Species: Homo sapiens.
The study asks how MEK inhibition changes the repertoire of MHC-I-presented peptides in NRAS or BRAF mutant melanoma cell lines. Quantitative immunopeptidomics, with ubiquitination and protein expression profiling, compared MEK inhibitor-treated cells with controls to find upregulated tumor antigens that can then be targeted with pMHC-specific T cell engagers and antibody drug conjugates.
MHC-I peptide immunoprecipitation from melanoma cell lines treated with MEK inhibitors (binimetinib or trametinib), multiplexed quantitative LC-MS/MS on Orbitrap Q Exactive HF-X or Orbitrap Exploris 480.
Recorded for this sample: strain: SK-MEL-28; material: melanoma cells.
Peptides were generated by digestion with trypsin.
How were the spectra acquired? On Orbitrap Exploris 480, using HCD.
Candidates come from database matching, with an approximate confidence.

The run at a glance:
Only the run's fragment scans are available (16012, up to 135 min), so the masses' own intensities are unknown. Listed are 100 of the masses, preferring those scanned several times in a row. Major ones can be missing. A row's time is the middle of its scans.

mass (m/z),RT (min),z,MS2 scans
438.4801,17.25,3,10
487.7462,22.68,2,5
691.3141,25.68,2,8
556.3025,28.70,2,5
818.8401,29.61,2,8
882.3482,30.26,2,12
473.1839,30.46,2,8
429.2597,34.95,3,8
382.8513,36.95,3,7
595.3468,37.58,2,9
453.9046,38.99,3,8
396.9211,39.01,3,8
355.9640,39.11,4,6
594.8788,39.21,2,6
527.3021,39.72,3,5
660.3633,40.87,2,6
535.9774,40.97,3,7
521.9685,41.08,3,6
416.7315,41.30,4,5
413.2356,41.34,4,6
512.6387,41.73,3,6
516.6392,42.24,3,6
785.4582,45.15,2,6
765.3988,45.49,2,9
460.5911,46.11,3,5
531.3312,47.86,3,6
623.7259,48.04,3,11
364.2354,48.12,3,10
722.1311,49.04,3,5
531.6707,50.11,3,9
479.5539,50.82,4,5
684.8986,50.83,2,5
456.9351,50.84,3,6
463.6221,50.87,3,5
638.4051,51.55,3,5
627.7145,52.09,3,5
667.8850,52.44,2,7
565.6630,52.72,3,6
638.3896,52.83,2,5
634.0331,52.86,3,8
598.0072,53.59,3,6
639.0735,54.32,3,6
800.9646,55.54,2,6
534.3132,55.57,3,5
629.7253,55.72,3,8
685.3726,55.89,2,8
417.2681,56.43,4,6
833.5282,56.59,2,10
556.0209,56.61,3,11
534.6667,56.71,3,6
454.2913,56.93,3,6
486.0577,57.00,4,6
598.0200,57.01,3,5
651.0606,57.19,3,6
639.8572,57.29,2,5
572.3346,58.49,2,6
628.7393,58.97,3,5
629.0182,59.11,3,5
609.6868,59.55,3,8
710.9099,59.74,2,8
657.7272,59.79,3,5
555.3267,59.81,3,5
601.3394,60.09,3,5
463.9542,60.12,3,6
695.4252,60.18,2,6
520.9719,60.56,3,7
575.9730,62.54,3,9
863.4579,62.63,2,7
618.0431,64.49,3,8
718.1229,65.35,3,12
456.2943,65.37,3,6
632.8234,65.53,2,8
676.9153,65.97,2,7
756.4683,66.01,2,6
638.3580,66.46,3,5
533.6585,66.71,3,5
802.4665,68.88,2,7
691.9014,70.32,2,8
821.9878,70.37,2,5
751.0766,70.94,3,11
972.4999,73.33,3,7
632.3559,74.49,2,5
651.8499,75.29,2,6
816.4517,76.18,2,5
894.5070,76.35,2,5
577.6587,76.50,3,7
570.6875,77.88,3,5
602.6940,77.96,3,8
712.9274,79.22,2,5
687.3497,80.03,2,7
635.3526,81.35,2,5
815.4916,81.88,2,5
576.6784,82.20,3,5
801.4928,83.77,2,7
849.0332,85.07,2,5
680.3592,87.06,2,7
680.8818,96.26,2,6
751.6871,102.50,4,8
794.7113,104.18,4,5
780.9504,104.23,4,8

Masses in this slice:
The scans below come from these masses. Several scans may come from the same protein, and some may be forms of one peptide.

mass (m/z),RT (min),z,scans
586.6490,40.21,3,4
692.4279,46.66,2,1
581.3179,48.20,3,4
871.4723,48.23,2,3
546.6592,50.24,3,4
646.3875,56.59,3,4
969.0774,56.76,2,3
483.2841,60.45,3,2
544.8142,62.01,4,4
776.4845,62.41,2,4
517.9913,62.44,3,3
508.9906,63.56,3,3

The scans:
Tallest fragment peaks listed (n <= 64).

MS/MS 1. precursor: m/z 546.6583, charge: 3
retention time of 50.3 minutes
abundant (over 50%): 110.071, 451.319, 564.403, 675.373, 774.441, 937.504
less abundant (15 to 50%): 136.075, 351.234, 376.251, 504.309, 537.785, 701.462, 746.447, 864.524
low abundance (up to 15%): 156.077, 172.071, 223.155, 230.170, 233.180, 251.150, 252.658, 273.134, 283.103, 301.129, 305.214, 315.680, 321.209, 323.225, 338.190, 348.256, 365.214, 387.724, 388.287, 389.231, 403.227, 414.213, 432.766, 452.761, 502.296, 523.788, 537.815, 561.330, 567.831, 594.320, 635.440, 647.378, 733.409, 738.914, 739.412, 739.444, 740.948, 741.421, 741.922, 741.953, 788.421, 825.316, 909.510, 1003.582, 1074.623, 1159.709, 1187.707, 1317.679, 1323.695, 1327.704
Match: (tmtpro)-AQGNVYHLK(tmtpro) (prob. 99%)
Fragment assignments:
451.319 → y1
564.403 → y2
701.462 → y3
351.234 → y3²⁺
864.524 → y4
432.766 → y4²⁺
567.831 → y7²⁺
376.251 → b1
504.309 → b2
561.330 → b3
675.373 → b4
774.441 → b5
937.504 → b6
537.785 → b7²⁺
348.256 → a1
647.378 → a4
746.447 → a5
909.510 → a6
172.071 → GN internal
223.155 → HL-CO internal
251.150 → HL internal
273.134 → YH-CO internal
301.129 → YH internal
414.213 → YHL internal
110.071 → immonium H
136.075 → immonium Y
305.214 → intact tag

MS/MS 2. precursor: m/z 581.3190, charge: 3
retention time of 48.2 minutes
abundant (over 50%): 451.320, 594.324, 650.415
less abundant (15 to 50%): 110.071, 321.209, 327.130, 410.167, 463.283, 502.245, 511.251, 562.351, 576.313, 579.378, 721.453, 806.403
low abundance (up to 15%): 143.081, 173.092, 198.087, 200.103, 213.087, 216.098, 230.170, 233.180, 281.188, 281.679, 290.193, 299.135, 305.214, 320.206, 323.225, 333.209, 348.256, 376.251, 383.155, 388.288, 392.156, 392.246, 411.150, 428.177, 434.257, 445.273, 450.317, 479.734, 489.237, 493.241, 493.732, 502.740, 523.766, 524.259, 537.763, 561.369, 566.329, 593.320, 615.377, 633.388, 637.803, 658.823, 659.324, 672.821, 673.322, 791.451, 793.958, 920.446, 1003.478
Match: (tmtpro)-ASMPDNTAAQK(tmtpro) (prob. 99%)
Fragment assignments:
451.320 → y1
579.378 → y2
290.193 → y2²⁺
650.415 → y3
721.453 → y4
376.251 → b1
463.283 → b2
594.324 → b3
806.403 → b5
920.446 → b6
561.369 → y2-H2O
562.351 → y2-NH3
281.679 → y2-NH3²⁺
633.388 → y3-NH3
445.273 → b2-H2O
576.313 → b3-H2O
1003.478 → b7-H2O
348.256 → a1
566.329 → a3
143.081 → AA internal
173.092 → TA internal
198.087 → NT-H2O internal
200.103 → AQ internal
213.087 → PD internal
216.098 → NT internal
327.130 → PDN internal
428.177 → PDNT internal
305.214 → intact tag

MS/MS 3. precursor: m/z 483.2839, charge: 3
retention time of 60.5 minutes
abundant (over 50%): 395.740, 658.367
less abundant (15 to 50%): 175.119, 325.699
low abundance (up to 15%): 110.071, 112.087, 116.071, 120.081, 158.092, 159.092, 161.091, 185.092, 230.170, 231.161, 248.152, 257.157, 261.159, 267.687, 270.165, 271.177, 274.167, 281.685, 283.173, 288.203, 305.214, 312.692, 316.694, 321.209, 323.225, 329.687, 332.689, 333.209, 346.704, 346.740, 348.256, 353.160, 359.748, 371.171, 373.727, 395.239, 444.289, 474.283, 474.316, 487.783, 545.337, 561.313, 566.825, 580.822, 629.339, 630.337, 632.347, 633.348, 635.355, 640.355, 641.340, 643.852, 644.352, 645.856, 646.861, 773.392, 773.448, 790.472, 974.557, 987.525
Match: (tmtpro)-RTLDPSWLR (prob. 99%)
Fragment assignments:
175.119 → y1
288.203 → y2
474.283 → y3
561.313 → y4
658.367 → y5
329.687 → y5²⁺
773.392 → y6
987.525 → y8
231.161 → b1²⁺
281.685 → b2²⁺
790.472 → b4
395.740 → b4²⁺
974.557 → b6
487.783 → b6²⁺
580.822 → b7²⁺
158.092 → y1-NH3
271.177 → y2-NH3
640.355 → y5-H2O
641.340 → y5-NH3
545.337 → b2-NH3
773.448 → b4-NH3
185.092 → PS internal
353.160 → PSW-H2O internal
371.171 → PSW internal
112.087 → immonium R-NH3
159.092 → immonium W
305.214 → intact tag

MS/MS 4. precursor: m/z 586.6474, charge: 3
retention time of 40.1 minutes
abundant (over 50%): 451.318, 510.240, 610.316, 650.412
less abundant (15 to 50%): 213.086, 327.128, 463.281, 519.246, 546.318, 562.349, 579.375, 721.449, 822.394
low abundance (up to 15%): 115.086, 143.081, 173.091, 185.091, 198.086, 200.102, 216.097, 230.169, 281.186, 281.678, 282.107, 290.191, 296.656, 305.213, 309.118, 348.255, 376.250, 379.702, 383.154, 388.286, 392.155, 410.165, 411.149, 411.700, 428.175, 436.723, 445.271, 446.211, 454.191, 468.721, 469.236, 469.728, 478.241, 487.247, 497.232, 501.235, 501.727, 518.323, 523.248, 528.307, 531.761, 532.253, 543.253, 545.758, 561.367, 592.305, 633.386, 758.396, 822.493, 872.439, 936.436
Compared with scan 2, this peptide measures about 15.99 Da heavier. Recurring here: that scan's b1, b2, y1, y2, y2²⁺, y3 and y4. Moved by the same mass: scan 2's b3 to 610.316, b5 to 822.394, b6 to 936.436.
Match: (tmtpro)-ASM(ox)PDNTAAQK(tmtpro) (prob. 99%)
Fragment assignments:
451.318 → y1
579.375 → y2
290.191 → y2²⁺
650.412 → y3
721.449 → y4
822.493 → y5
376.250 → b1
463.281 → b2
610.316 → b3
822.394 → b5
936.436 → b6
561.367 → y2-H2O
562.349 → y2-NH3
281.678 → y2-NH3²⁺
633.386 → y3-NH3
445.271 → b2-H2O
546.318 → b3-CH4SO
592.305 → b3-H2O
758.396 → b5-CH4SO
872.439 → b6-CH4SO
348.255 → a1
115.086 → AA-CO internal
143.081 → AA internal
173.091 → TA internal
185.091 → PD-CO internal
198.086 → NT-H2O internal
200.102 → AQ internal
213.086 → PD internal
216.097 → NT internal
327.128 → PDN internal
428.175 → PDNT internal
305.213 → intact tag

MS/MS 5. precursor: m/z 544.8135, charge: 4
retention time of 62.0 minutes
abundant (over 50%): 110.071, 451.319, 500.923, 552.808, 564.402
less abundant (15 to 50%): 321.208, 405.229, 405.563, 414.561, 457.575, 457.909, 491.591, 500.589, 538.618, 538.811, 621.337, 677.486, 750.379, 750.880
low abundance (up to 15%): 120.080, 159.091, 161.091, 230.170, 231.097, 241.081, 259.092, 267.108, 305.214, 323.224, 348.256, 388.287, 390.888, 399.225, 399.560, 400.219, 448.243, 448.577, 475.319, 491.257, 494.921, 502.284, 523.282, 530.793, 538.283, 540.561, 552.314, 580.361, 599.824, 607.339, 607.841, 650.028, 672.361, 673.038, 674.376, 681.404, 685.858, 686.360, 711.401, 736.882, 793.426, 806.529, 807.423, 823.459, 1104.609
Match: (tmtpro)-RVWEAGTHEELLK(tmtpro) (prob. 99%)
Fragment assignments:
451.319 → y1
564.402 → y2
677.486 → y3
806.529 → y4
502.284 → b6²⁺
1104.609 → b7
552.808 → b7²⁺
621.337 → b8²⁺
414.561 → b8³⁺
685.858 → b9²⁺
457.575 → b9³⁺
750.379 → b10²⁺
500.589 → b10³⁺
538.283 → b11³⁺
607.339 → y8-NH3²⁺
540.561 → precursor-NH3⁴⁺
231.097 → EE-CO internal
241.081 → EE-H2O internal
259.092 → EE internal
267.108 → HE internal
110.071 → immonium H
159.091 → immonium W
305.214 → intact tag
457.909 → b9³⁺ iso1
607.841 → y8-NH3²⁺ iso1
686.360 → b9²⁺ iso1
750.880 → b10²⁺ iso1

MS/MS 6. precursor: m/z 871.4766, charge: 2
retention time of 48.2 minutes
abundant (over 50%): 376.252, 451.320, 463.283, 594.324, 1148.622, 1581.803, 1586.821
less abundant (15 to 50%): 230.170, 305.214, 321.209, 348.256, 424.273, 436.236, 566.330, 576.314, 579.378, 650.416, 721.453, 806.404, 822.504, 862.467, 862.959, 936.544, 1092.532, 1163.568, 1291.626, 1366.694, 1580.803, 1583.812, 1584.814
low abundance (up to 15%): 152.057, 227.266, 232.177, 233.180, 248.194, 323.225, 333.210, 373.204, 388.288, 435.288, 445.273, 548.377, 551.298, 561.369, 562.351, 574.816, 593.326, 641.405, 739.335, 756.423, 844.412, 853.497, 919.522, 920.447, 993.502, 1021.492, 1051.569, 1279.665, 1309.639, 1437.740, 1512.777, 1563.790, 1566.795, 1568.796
Same neutral mass as scan 2, at another charge and at about the same time. Shared peaks include that scan's b2, b3, b5, b6, y1, y2, y3 and y4.
Match: (tmtpro)-ASMPDNTAAQK(tmtpro) (prob. 99%)
Fragment assignments:
451.320 → y1
579.378 → y2
650.416 → y3
721.453 → y4
822.504 → y5
936.544 → y6
1051.569 → y7
1148.622 → y8
574.816 → y8²⁺
1279.665 → y9
1366.694 → y10
376.252 → b1
463.283 → b2
594.324 → b3
806.404 → b5
920.447 → b6
1021.492 → b7
1092.532 → b8
1163.568 → b9
1291.626 → b10
561.369 → y2-H2O
562.351 → y2-NH3
919.522 → y6-NH3
445.273 → b2-H2O
576.314 → b3-H2O
348.256 → a1
435.288 → a2
566.330 → a3
993.502 → a7
862.467 → precursor-H2O²⁺
862.959 → precursor-NH3²⁺
305.214 → intact tag

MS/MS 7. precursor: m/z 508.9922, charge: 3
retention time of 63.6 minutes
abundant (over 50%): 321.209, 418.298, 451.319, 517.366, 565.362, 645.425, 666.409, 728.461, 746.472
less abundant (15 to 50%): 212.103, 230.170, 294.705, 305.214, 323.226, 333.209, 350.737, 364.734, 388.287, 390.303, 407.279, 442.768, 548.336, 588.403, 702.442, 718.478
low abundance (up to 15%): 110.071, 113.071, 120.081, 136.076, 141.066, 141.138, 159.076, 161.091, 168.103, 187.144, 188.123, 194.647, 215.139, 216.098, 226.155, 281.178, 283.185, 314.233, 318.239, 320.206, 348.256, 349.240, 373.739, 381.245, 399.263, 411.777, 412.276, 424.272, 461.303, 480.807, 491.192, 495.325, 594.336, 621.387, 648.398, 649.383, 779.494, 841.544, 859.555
Match: (tmtpro)-IVAGTLTNK(tmtpro) (prob. 99%)
Fragment assignments:
451.319 → y1
565.362 → y2
283.185 → y2²⁺
666.409 → y3
779.494 → y4
418.298 → b1
517.366 → b2
588.403 → b3
645.425 → b4
746.472 → b5
859.555 → b6
548.336 → y2-NH3
648.398 → y3-H2O
649.383 → y3-NH3
381.245 → y4-H2O²⁺
728.461 → b5-H2O
841.544 → b6-H2O
390.303 → a1
718.478 → a5
141.066 → GT-H2O internal
159.076 → GT internal
187.144 → TL-CO internal
215.139 → TL internal
216.098 → TN internal
305.214 → intact tag

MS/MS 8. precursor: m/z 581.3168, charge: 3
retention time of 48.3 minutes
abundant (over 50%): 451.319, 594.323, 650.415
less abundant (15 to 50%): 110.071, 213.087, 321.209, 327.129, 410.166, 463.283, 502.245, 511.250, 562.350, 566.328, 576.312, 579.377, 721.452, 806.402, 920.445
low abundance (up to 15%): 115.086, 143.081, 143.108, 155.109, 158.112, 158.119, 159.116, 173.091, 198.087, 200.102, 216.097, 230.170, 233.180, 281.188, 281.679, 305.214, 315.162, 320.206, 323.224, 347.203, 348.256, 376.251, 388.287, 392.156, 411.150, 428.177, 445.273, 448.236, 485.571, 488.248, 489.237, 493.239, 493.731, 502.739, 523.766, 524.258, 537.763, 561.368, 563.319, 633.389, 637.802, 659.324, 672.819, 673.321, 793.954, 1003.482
The same precursor as scan 2 and at about the same time. Recurring here: that scan's b2, b3, b5, b6, y1, y2, y3 and y4.
Match: (tmtpro)-ASMPDNTAAQK(tmtpro) (prob. 99%)
Fragment assignments:
451.319 → y1
579.377 → y2
650.415 → y3
721.452 → y4
376.251 → b1
463.283 → b2
594.323 → b3
806.402 → b5
920.445 → b6
561.368 → y2-H2O
562.350 → y2-NH3
281.679 → y2-NH3²⁺
633.389 → y3-NH3
445.273 → b2-H2O
576.312 → b3-H2O
1003.482 → b7-H2O
348.256 → a1
566.328 → a3
115.086 → AA-CO internal
143.081 → AA internal
173.091 → TA internal
198.087 → NT-H2O internal
200.102 → AQ internal
213.087 → PD internal
216.097 → NT internal
327.129 → PDN internal
428.177 → PDNT internal
305.214 → intact tag

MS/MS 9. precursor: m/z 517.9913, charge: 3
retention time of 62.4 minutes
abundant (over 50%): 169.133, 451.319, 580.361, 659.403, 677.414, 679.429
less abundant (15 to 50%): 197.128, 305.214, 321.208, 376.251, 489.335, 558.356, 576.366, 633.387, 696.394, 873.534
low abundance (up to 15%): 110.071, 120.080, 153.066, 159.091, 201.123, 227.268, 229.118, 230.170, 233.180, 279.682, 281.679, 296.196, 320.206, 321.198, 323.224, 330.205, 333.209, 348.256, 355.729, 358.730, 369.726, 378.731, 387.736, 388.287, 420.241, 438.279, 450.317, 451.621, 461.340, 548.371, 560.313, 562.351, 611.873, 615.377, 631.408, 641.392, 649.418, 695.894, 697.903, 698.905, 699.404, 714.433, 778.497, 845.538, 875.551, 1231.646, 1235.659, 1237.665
Match: (tmtpro)-ALSTPVVEK(tmtpro) (prob. 99%)
Fragment assignments:
451.319 → y1
580.361 → y2
679.429 → y3
778.497 → y4
875.551 → y5
438.279 → y5²⁺
376.251 → b1
489.335 → b2
576.366 → b3
677.414 → b4
873.534 → b6
562.351 → y2-H2O
281.679 → y2-H2O²⁺
558.356 → b3-H2O
659.403 → b4-H2O
348.256 → a1
461.340 → a2
548.371 → a3
649.418 → a4
845.538 → a6
169.133 → PV-CO internal
197.128 → PV internal
201.123 → LS internal
229.118 → VE internal
296.196 → PVV internal
305.214 → intact tag

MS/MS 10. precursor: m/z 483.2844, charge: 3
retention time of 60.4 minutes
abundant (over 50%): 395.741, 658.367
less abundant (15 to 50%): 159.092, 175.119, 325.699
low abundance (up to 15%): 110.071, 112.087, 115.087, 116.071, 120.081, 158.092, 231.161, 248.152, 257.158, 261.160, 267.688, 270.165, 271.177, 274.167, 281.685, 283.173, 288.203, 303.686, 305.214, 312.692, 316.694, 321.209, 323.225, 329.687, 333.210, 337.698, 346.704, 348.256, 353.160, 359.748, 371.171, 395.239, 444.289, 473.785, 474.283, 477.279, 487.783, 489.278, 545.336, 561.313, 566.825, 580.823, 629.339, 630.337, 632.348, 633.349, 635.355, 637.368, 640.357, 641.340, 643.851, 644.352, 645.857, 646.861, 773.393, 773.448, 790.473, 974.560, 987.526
The same precursor as scan 3 and at about the same time. Recurring here: scan 3's y1, y2, y3, y4, y5, y5²⁺, y6 and y8.
Match: (tmtpro)-RTLDPSWLR (prob. 99%)
Fragment assignments:
175.119 → y1
288.203 → y2
474.283 → y3
561.313 → y4
658.367 → y5
329.687 → y5²⁺
773.393 → y6
987.526 → y8
231.161 → b1²⁺
281.685 → b2²⁺
790.473 → b4
395.741 → b4²⁺
974.560 → b6
487.783 → b6²⁺
580.823 → b7²⁺
637.368 → b8²⁺
158.092 → y1-NH3
271.177 → y2-NH3
640.357 → y5-H2O
641.340 → y5-NH3
545.336 → b2-NH3
773.448 → b4-NH3
477.279 → precursor-H2O³⁺
353.160 → PSW-H2O internal
371.171 → PSW internal
112.087 → immonium R-NH3
159.092 → immonium W
305.214 → intact tag

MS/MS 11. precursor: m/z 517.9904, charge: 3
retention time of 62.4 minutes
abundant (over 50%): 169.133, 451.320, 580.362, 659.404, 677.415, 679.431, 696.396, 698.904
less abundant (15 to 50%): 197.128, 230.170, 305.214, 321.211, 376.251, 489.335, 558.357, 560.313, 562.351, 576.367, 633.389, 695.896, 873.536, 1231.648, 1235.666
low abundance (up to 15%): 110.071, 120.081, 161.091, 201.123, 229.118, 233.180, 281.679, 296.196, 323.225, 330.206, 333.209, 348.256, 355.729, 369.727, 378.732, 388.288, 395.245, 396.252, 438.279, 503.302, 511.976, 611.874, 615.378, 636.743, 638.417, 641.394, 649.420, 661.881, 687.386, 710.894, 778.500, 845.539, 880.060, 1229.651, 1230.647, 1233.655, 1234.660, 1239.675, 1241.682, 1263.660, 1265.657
Same precursor as scan 9 and at about the same time. The peaks in common include scan 9's b3, b4, b6, y1, y2, y3, y4 and y5²⁺.
Match: (tmtpro)-ALSTPVVEK(tmtpro) (prob. 99%)
Fragment assignments:
451.320 → y1
580.362 → y2
679.431 → y3
778.500 → y4
438.279 → y5²⁺
376.251 → b1
489.335 → b2
576.367 → b3
677.415 → b4
873.536 → b6
562.351 → y2-H2O
281.679 → y2-H2O²⁺
558.357 → b3-H2O
659.404 → b4-H2O
348.256 → a1
649.420 → a4
845.539 → a6
169.133 → PV-CO internal
197.128 → PV internal
201.123 → LS internal
229.118 → VE internal
296.196 → PVV internal
305.214 → intact tag

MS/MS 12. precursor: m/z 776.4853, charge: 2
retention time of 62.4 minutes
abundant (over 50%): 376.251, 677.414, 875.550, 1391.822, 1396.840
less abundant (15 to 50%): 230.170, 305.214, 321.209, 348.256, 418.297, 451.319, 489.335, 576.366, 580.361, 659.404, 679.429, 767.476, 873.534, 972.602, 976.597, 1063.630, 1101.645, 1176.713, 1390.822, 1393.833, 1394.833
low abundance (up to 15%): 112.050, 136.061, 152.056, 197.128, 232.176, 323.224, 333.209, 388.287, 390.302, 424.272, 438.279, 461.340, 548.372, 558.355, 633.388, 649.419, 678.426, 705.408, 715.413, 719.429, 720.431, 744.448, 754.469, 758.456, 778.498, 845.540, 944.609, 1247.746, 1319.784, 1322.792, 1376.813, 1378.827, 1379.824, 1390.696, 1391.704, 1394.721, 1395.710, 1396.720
Same neutral mass as scan 9, in a different charge state and at about the same time. The peaks in common include scan 9's b4, b6, y1, y2, y3, y4, y5 and y5²⁺.
Match: (tmtpro)-ALSTPVVEK(tmtpro) (prob. 99%)
Fragment assignments:
451.319 → y1
580.361 → y2
679.429 → y3
778.498 → y4
875.550 → y5
438.279 → y5²⁺
976.597 → y6
1063.630 → y7
1176.713 → y8
376.251 → b1
489.335 → b2
576.366 → b3
677.414 → b4
873.534 → b6
972.602 → b7
1101.645 → b8
558.355 → b3-H2O
659.404 → b4-H2O
348.256 → a1
461.340 → a2
548.372 → a3
649.419 → a4
845.540 → a6
944.609 → a7
767.476 → precursor-H2O²⁺
197.128 → PV internal
305.214 → intact tag

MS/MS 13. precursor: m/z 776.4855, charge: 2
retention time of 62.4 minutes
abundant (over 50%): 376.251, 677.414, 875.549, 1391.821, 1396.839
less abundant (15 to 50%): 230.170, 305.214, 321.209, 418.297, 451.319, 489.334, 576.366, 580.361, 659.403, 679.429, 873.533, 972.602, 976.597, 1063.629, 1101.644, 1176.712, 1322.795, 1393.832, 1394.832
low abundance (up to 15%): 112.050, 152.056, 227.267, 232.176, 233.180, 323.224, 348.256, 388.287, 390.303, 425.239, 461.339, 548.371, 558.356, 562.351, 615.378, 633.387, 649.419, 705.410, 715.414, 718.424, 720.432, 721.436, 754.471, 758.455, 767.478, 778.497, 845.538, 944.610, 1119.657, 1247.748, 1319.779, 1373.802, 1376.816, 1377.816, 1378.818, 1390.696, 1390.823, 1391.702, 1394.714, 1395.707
The same precursor as scan 12 and at about the same time. The peaks in common include that scan's y1, y2, y3, y4, y5, y6, y7 and y8.
Match: (tmtpro)-ALSTPVVEK(tmtpro) (prob. 99%)
Fragment assignments:
451.319 → y1
580.361 → y2
679.429 → y3
778.497 → y4
875.549 → y5
976.597 → y6
1063.629 → y7
1176.712 → y8
376.251 → b1
489.334 → b2
576.366 → b3
677.414 → b4
873.533 → b6
972.602 → b7
1101.644 → b8
562.351 → y2-H2O
558.356 → b3-H2O
659.403 → b4-H2O
348.256 → a1
461.339 → a2
548.371 → a3
649.419 → a4
845.538 → a6
944.610 → a7
767.478 → precursor-H2O²⁺
425.239 → PVVE internal
305.214 → intact tag

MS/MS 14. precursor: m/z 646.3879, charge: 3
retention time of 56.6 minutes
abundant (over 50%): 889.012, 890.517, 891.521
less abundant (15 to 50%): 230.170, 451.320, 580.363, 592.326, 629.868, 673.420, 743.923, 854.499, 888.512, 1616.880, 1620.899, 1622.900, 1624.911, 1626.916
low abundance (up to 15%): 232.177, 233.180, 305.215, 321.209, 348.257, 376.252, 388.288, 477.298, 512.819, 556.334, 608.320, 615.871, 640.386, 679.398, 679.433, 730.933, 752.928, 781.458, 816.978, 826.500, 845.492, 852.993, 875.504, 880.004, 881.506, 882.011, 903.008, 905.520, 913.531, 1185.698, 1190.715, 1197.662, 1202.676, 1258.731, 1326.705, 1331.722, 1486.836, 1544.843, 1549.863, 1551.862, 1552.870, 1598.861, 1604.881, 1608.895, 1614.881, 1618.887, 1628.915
Match: (tmtpro)-ATDK(tmtpro)SFVEK(tmtpro) (prob. 99%)
Fragment assignments:
451.320 → y1
580.363 → y2
679.433 → y3
826.500 → y4
913.531 → y5
673.420 → y6²⁺
730.933 → y7²⁺
781.458 → y8²⁺
376.252 → b1
477.298 → b2
592.326 → b3
512.819 → b4²⁺
556.334 → b5²⁺
1258.731 → b6
629.868 → b6²⁺
679.398 → b7²⁺
1486.836 → b8
743.923 → b8²⁺
348.257 → a1
640.386 → precursor-H2O³⁺
305.215 → intact tag

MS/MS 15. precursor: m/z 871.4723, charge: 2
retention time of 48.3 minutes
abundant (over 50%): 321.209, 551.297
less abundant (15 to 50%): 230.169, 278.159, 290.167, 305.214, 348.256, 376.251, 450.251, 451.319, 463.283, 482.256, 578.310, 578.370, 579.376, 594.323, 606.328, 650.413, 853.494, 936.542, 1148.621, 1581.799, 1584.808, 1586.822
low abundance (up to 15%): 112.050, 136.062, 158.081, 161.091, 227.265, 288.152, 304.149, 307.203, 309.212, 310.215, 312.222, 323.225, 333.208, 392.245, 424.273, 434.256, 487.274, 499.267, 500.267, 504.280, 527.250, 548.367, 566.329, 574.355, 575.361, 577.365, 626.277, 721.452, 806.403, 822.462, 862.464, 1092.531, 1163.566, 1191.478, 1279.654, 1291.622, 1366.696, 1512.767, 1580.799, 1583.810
The same neutral mass as scan 8, at another charge and at about the same time. Recurring here: scan 8's b1, b2, b3, b5, y1, y2, y3 and y4.
Match: (tmtpro)-ASMPDNTAAQK(tmtpro) (prob. 99%)
Fragment assignments:
451.319 → y1
579.376 → y2
650.413 → y3
721.452 → y4
936.542 → y6
1148.621 → y8
1279.654 → y9
1366.696 → y10
376.251 → b1
463.283 → b2
594.323 → b3
806.403 → b5
1092.531 → b8
1163.566 → b9
1291.622 → b10
348.256 → a1
566.329 → a3
862.464 → precursor-H2O²⁺
305.214 → intact tag

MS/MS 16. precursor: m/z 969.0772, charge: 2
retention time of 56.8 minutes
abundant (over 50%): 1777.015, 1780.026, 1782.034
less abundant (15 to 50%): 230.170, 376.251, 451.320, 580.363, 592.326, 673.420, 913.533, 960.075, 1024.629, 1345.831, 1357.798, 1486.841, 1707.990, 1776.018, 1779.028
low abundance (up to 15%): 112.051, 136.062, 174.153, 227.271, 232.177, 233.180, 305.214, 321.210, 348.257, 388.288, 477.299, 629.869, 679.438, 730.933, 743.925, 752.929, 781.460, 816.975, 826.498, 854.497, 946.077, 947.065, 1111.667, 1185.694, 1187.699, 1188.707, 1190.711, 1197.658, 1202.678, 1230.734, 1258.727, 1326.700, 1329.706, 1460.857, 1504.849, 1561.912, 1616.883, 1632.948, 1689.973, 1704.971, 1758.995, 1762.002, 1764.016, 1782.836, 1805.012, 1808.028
Same neutral mass as scan 14, in a different charge state and at about the same time. The peaks in common include scan 14's y1, y2, y3, y4, y5, y6²⁺, y7²⁺ and y8²⁺.
Match: (tmtpro)-ATDK(tmtpro)SFVEK(tmtpro) (prob. 99%)
Fragment assignments:
451.320 → y1
580.363 → y2
679.438 → y3
826.498 → y4
913.533 → y5
1345.831 → y6
673.420 → y6²⁺
1460.857 → y7
730.933 → y7²⁺
1561.912 → y8
781.460 → y8²⁺
376.251 → b1
477.299 → b2
592.326 → b3
1024.629 → b4
1111.667 → b5
1258.727 → b6
629.869 → b6²⁺
1357.798 → b7
1486.841 → b8
743.925 → b8²⁺
348.257 → a1
1230.734 → a6
960.075 → precursor-H2O²⁺
305.214 → intact tag

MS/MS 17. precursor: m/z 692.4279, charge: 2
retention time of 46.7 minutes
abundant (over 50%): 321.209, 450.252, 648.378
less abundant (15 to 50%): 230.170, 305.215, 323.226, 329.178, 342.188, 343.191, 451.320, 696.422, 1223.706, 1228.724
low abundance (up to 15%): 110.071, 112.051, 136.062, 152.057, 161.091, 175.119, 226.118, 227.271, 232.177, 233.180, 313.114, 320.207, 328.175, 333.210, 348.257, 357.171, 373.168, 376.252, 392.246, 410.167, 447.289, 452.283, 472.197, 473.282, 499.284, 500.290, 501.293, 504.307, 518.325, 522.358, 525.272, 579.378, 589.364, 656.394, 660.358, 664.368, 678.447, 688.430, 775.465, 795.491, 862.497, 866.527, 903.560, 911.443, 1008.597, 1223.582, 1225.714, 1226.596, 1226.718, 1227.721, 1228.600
Match: (tmtpro)-AAAAVSSAK(tmtpro) (prob. 99%)
Fragment assignments:
451.320 → y1
522.358 → y2
696.422 → y4
795.491 → y5
866.527 → y6
1008.597 → y8
376.252 → b1
447.289 → b2
518.325 → b3
589.364 → b4
688.430 → b5
775.465 → b6
862.497 → b7
348.257 → a1
305.215 → intact tag

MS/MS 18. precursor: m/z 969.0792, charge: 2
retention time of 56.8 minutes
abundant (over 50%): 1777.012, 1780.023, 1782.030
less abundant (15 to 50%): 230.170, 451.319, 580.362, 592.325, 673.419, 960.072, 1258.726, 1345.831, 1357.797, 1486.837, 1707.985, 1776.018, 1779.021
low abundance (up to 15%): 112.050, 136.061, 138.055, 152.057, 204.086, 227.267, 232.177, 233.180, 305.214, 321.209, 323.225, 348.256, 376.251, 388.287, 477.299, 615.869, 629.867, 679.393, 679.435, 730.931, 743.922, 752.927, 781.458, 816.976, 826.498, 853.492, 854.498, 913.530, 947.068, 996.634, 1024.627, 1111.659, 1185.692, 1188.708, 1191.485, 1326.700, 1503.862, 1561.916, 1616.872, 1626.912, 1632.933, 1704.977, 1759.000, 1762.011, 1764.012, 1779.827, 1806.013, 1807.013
Same neutral mass as scan 14, in a different charge state and at about the same time. Shared peaks include that scan's y1, y2, y3, y4, y5, y6²⁺, y7²⁺ and y8²⁺.
Match: (tmtpro)-ATDK(tmtpro)SFVEK(tmtpro) (prob. 99%)
Fragment assignments:
451.319 → y1
580.362 → y2
679.435 → y3
826.498 → y4
913.530 → y5
1345.831 → y6
673.419 → y6²⁺
730.931 → y7²⁺
1561.916 → y8
781.458 → y8²⁺
376.251 → b1
477.299 → b2
592.325 → b3
1024.627 → b4
1111.659 → b5
1258.726 → b6
629.867 → b6²⁺
1357.797 → b7
1486.837 → b8
743.922 → b8²⁺
348.256 → a1
996.634 → a4
960.072 → precursor-H2O²⁺
305.214 → intact tag

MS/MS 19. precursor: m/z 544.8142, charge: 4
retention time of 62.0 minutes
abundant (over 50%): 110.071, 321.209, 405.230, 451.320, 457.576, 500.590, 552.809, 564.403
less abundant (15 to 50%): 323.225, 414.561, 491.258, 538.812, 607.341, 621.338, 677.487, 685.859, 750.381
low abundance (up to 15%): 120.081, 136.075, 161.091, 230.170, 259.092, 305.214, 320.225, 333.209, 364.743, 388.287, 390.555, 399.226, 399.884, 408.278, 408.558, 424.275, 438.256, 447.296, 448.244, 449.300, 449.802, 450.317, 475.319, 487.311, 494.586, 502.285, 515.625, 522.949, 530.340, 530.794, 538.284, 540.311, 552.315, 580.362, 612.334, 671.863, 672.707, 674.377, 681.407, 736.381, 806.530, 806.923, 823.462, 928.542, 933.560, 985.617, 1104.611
The same precursor as scan 5 and at about the same time. Recurring here: that scan's b9³⁺, b10²⁺, b10³⁺, b11³⁺, y1, y2, y3 and y4.
Match: (tmtpro)-RVWEAGTHEELLK(tmtpro) (prob. 99%)
Fragment assignments:
451.320 → y1
564.403 → y2
677.487 → y3
806.530 → y4
438.256 → b4²⁺
502.285 → b6²⁺
1104.611 → b7
552.809 → b7²⁺
621.338 → b8²⁺
414.561 → b8³⁺
685.859 → b9²⁺
457.576 → b9³⁺
750.381 → b10²⁺
500.590 → b10³⁺
806.923 → b11²⁺
538.284 → b11³⁺
607.341 → y8-NH3²⁺
612.334 → b8-H2O²⁺
540.311 → precursor-H2O⁴⁺
259.092 → EE internal
110.071 → immonium H
305.214 → intact tag

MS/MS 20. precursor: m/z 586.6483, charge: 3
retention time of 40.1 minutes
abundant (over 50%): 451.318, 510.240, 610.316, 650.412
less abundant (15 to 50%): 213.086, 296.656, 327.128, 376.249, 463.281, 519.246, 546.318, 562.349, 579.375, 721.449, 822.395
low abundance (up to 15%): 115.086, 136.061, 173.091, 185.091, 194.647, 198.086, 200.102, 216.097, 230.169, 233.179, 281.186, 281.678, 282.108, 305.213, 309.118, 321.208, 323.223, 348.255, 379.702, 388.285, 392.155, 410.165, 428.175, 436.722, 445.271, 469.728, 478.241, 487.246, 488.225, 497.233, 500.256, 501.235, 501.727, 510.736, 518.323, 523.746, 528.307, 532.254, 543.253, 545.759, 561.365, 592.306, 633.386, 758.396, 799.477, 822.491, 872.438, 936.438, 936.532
The same precursor as scan 4 and at about the same time. The peaks in common include scan 4's b3, b5, b6, y1, y2, y3, y4 and y5.
Match: (tmtpro)-ASM(ox)PDNTAAQK(tmtpro) (prob. 99%)
Fragment assignments:
451.318 → y1
579.375 → y2
650.412 → y3
721.449 → y4
822.491 → y5
936.532 → y6
376.249 → b1
463.281 → b2
610.316 → b3
822.395 → b5
936.438 → b6
561.365 → y2-H2O
562.349 → y2-NH3
281.678 → y2-NH3²⁺
633.386 → y3-NH3
445.271 → b2-H2O
546.318 → b3-CH4SO
592.306 → b3-H2O
758.396 → b5-CH4SO
872.438 → b6-CH4SO
348.255 → a1
173.091 → TA internal
185.091 → PD-CO internal
198.086 → NT-H2O internal
200.102 → AQ internal
213.086 → PD internal
216.097 → NT internal
327.128 → PDN internal
428.175 → PDNT internal
305.213 → intact tag

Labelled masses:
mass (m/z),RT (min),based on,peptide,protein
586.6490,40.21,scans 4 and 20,(tmtpro)-ASM(ox)PDNTAAQK(tmtpro),MYH11 (or a close relative)
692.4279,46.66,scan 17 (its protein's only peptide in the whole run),(tmtpro)-AAAAVSSAK(tmtpro),MTHFS (rests on one peptide)
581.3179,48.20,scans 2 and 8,(tmtpro)-ASMPDNTAAQK(tmtpro),MYH11 (or a close relative)
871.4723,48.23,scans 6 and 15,(tmtpro)-ASMPDNTAAQK(tmtpro),MYH11 (or a close relative)
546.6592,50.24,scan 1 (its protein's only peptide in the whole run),(tmtpro)-AQGNVYHLK(tmtpro),LMO4 (rests on one peptide)
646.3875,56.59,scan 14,(tmtpro)-ATDK(tmtpro)SFVEK(tmtpro),MYH11 (or a close relative)
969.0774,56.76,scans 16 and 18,(tmtpro)-ATDK(tmtpro)SFVEK(tmtpro),MYH11 (or a close relative)
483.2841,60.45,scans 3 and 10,(tmtpro)-RTLDPSWLR,ABCB8
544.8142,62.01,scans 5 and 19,(tmtpro)-RVWEAGTHEELLK(tmtpro),ABCB8
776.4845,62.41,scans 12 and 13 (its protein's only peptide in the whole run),(tmtpro)-ALSTPVVEK(tmtpro),GTF2E2 (rests on one peptide)
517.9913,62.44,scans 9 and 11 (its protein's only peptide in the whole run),(tmtpro)-ALSTPVVEK(tmtpro),GTF2E2 (rests on one peptide)
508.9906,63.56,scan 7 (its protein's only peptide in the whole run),(tmtpro)-IVAGTLTNK(tmtpro),NDUFS7 (rests on one peptide)

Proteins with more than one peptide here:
- Scans 2, 4, 6, 8, 14, 15, 16, 18 and 20: 2 peptides of Myosin-11 (MYH11, P35749). These scans cover residues 370-380 and 544-552 of its 1972 residues. Each could also come from a close relative.
- Scans 3, 5, 10 and 19: 2 peptides of Mitochondrial potassium channel ATP-binding subunit (ABCB8, Q9NUT2). These scans cover residues 539-547 and 686-698 of its 735 residues.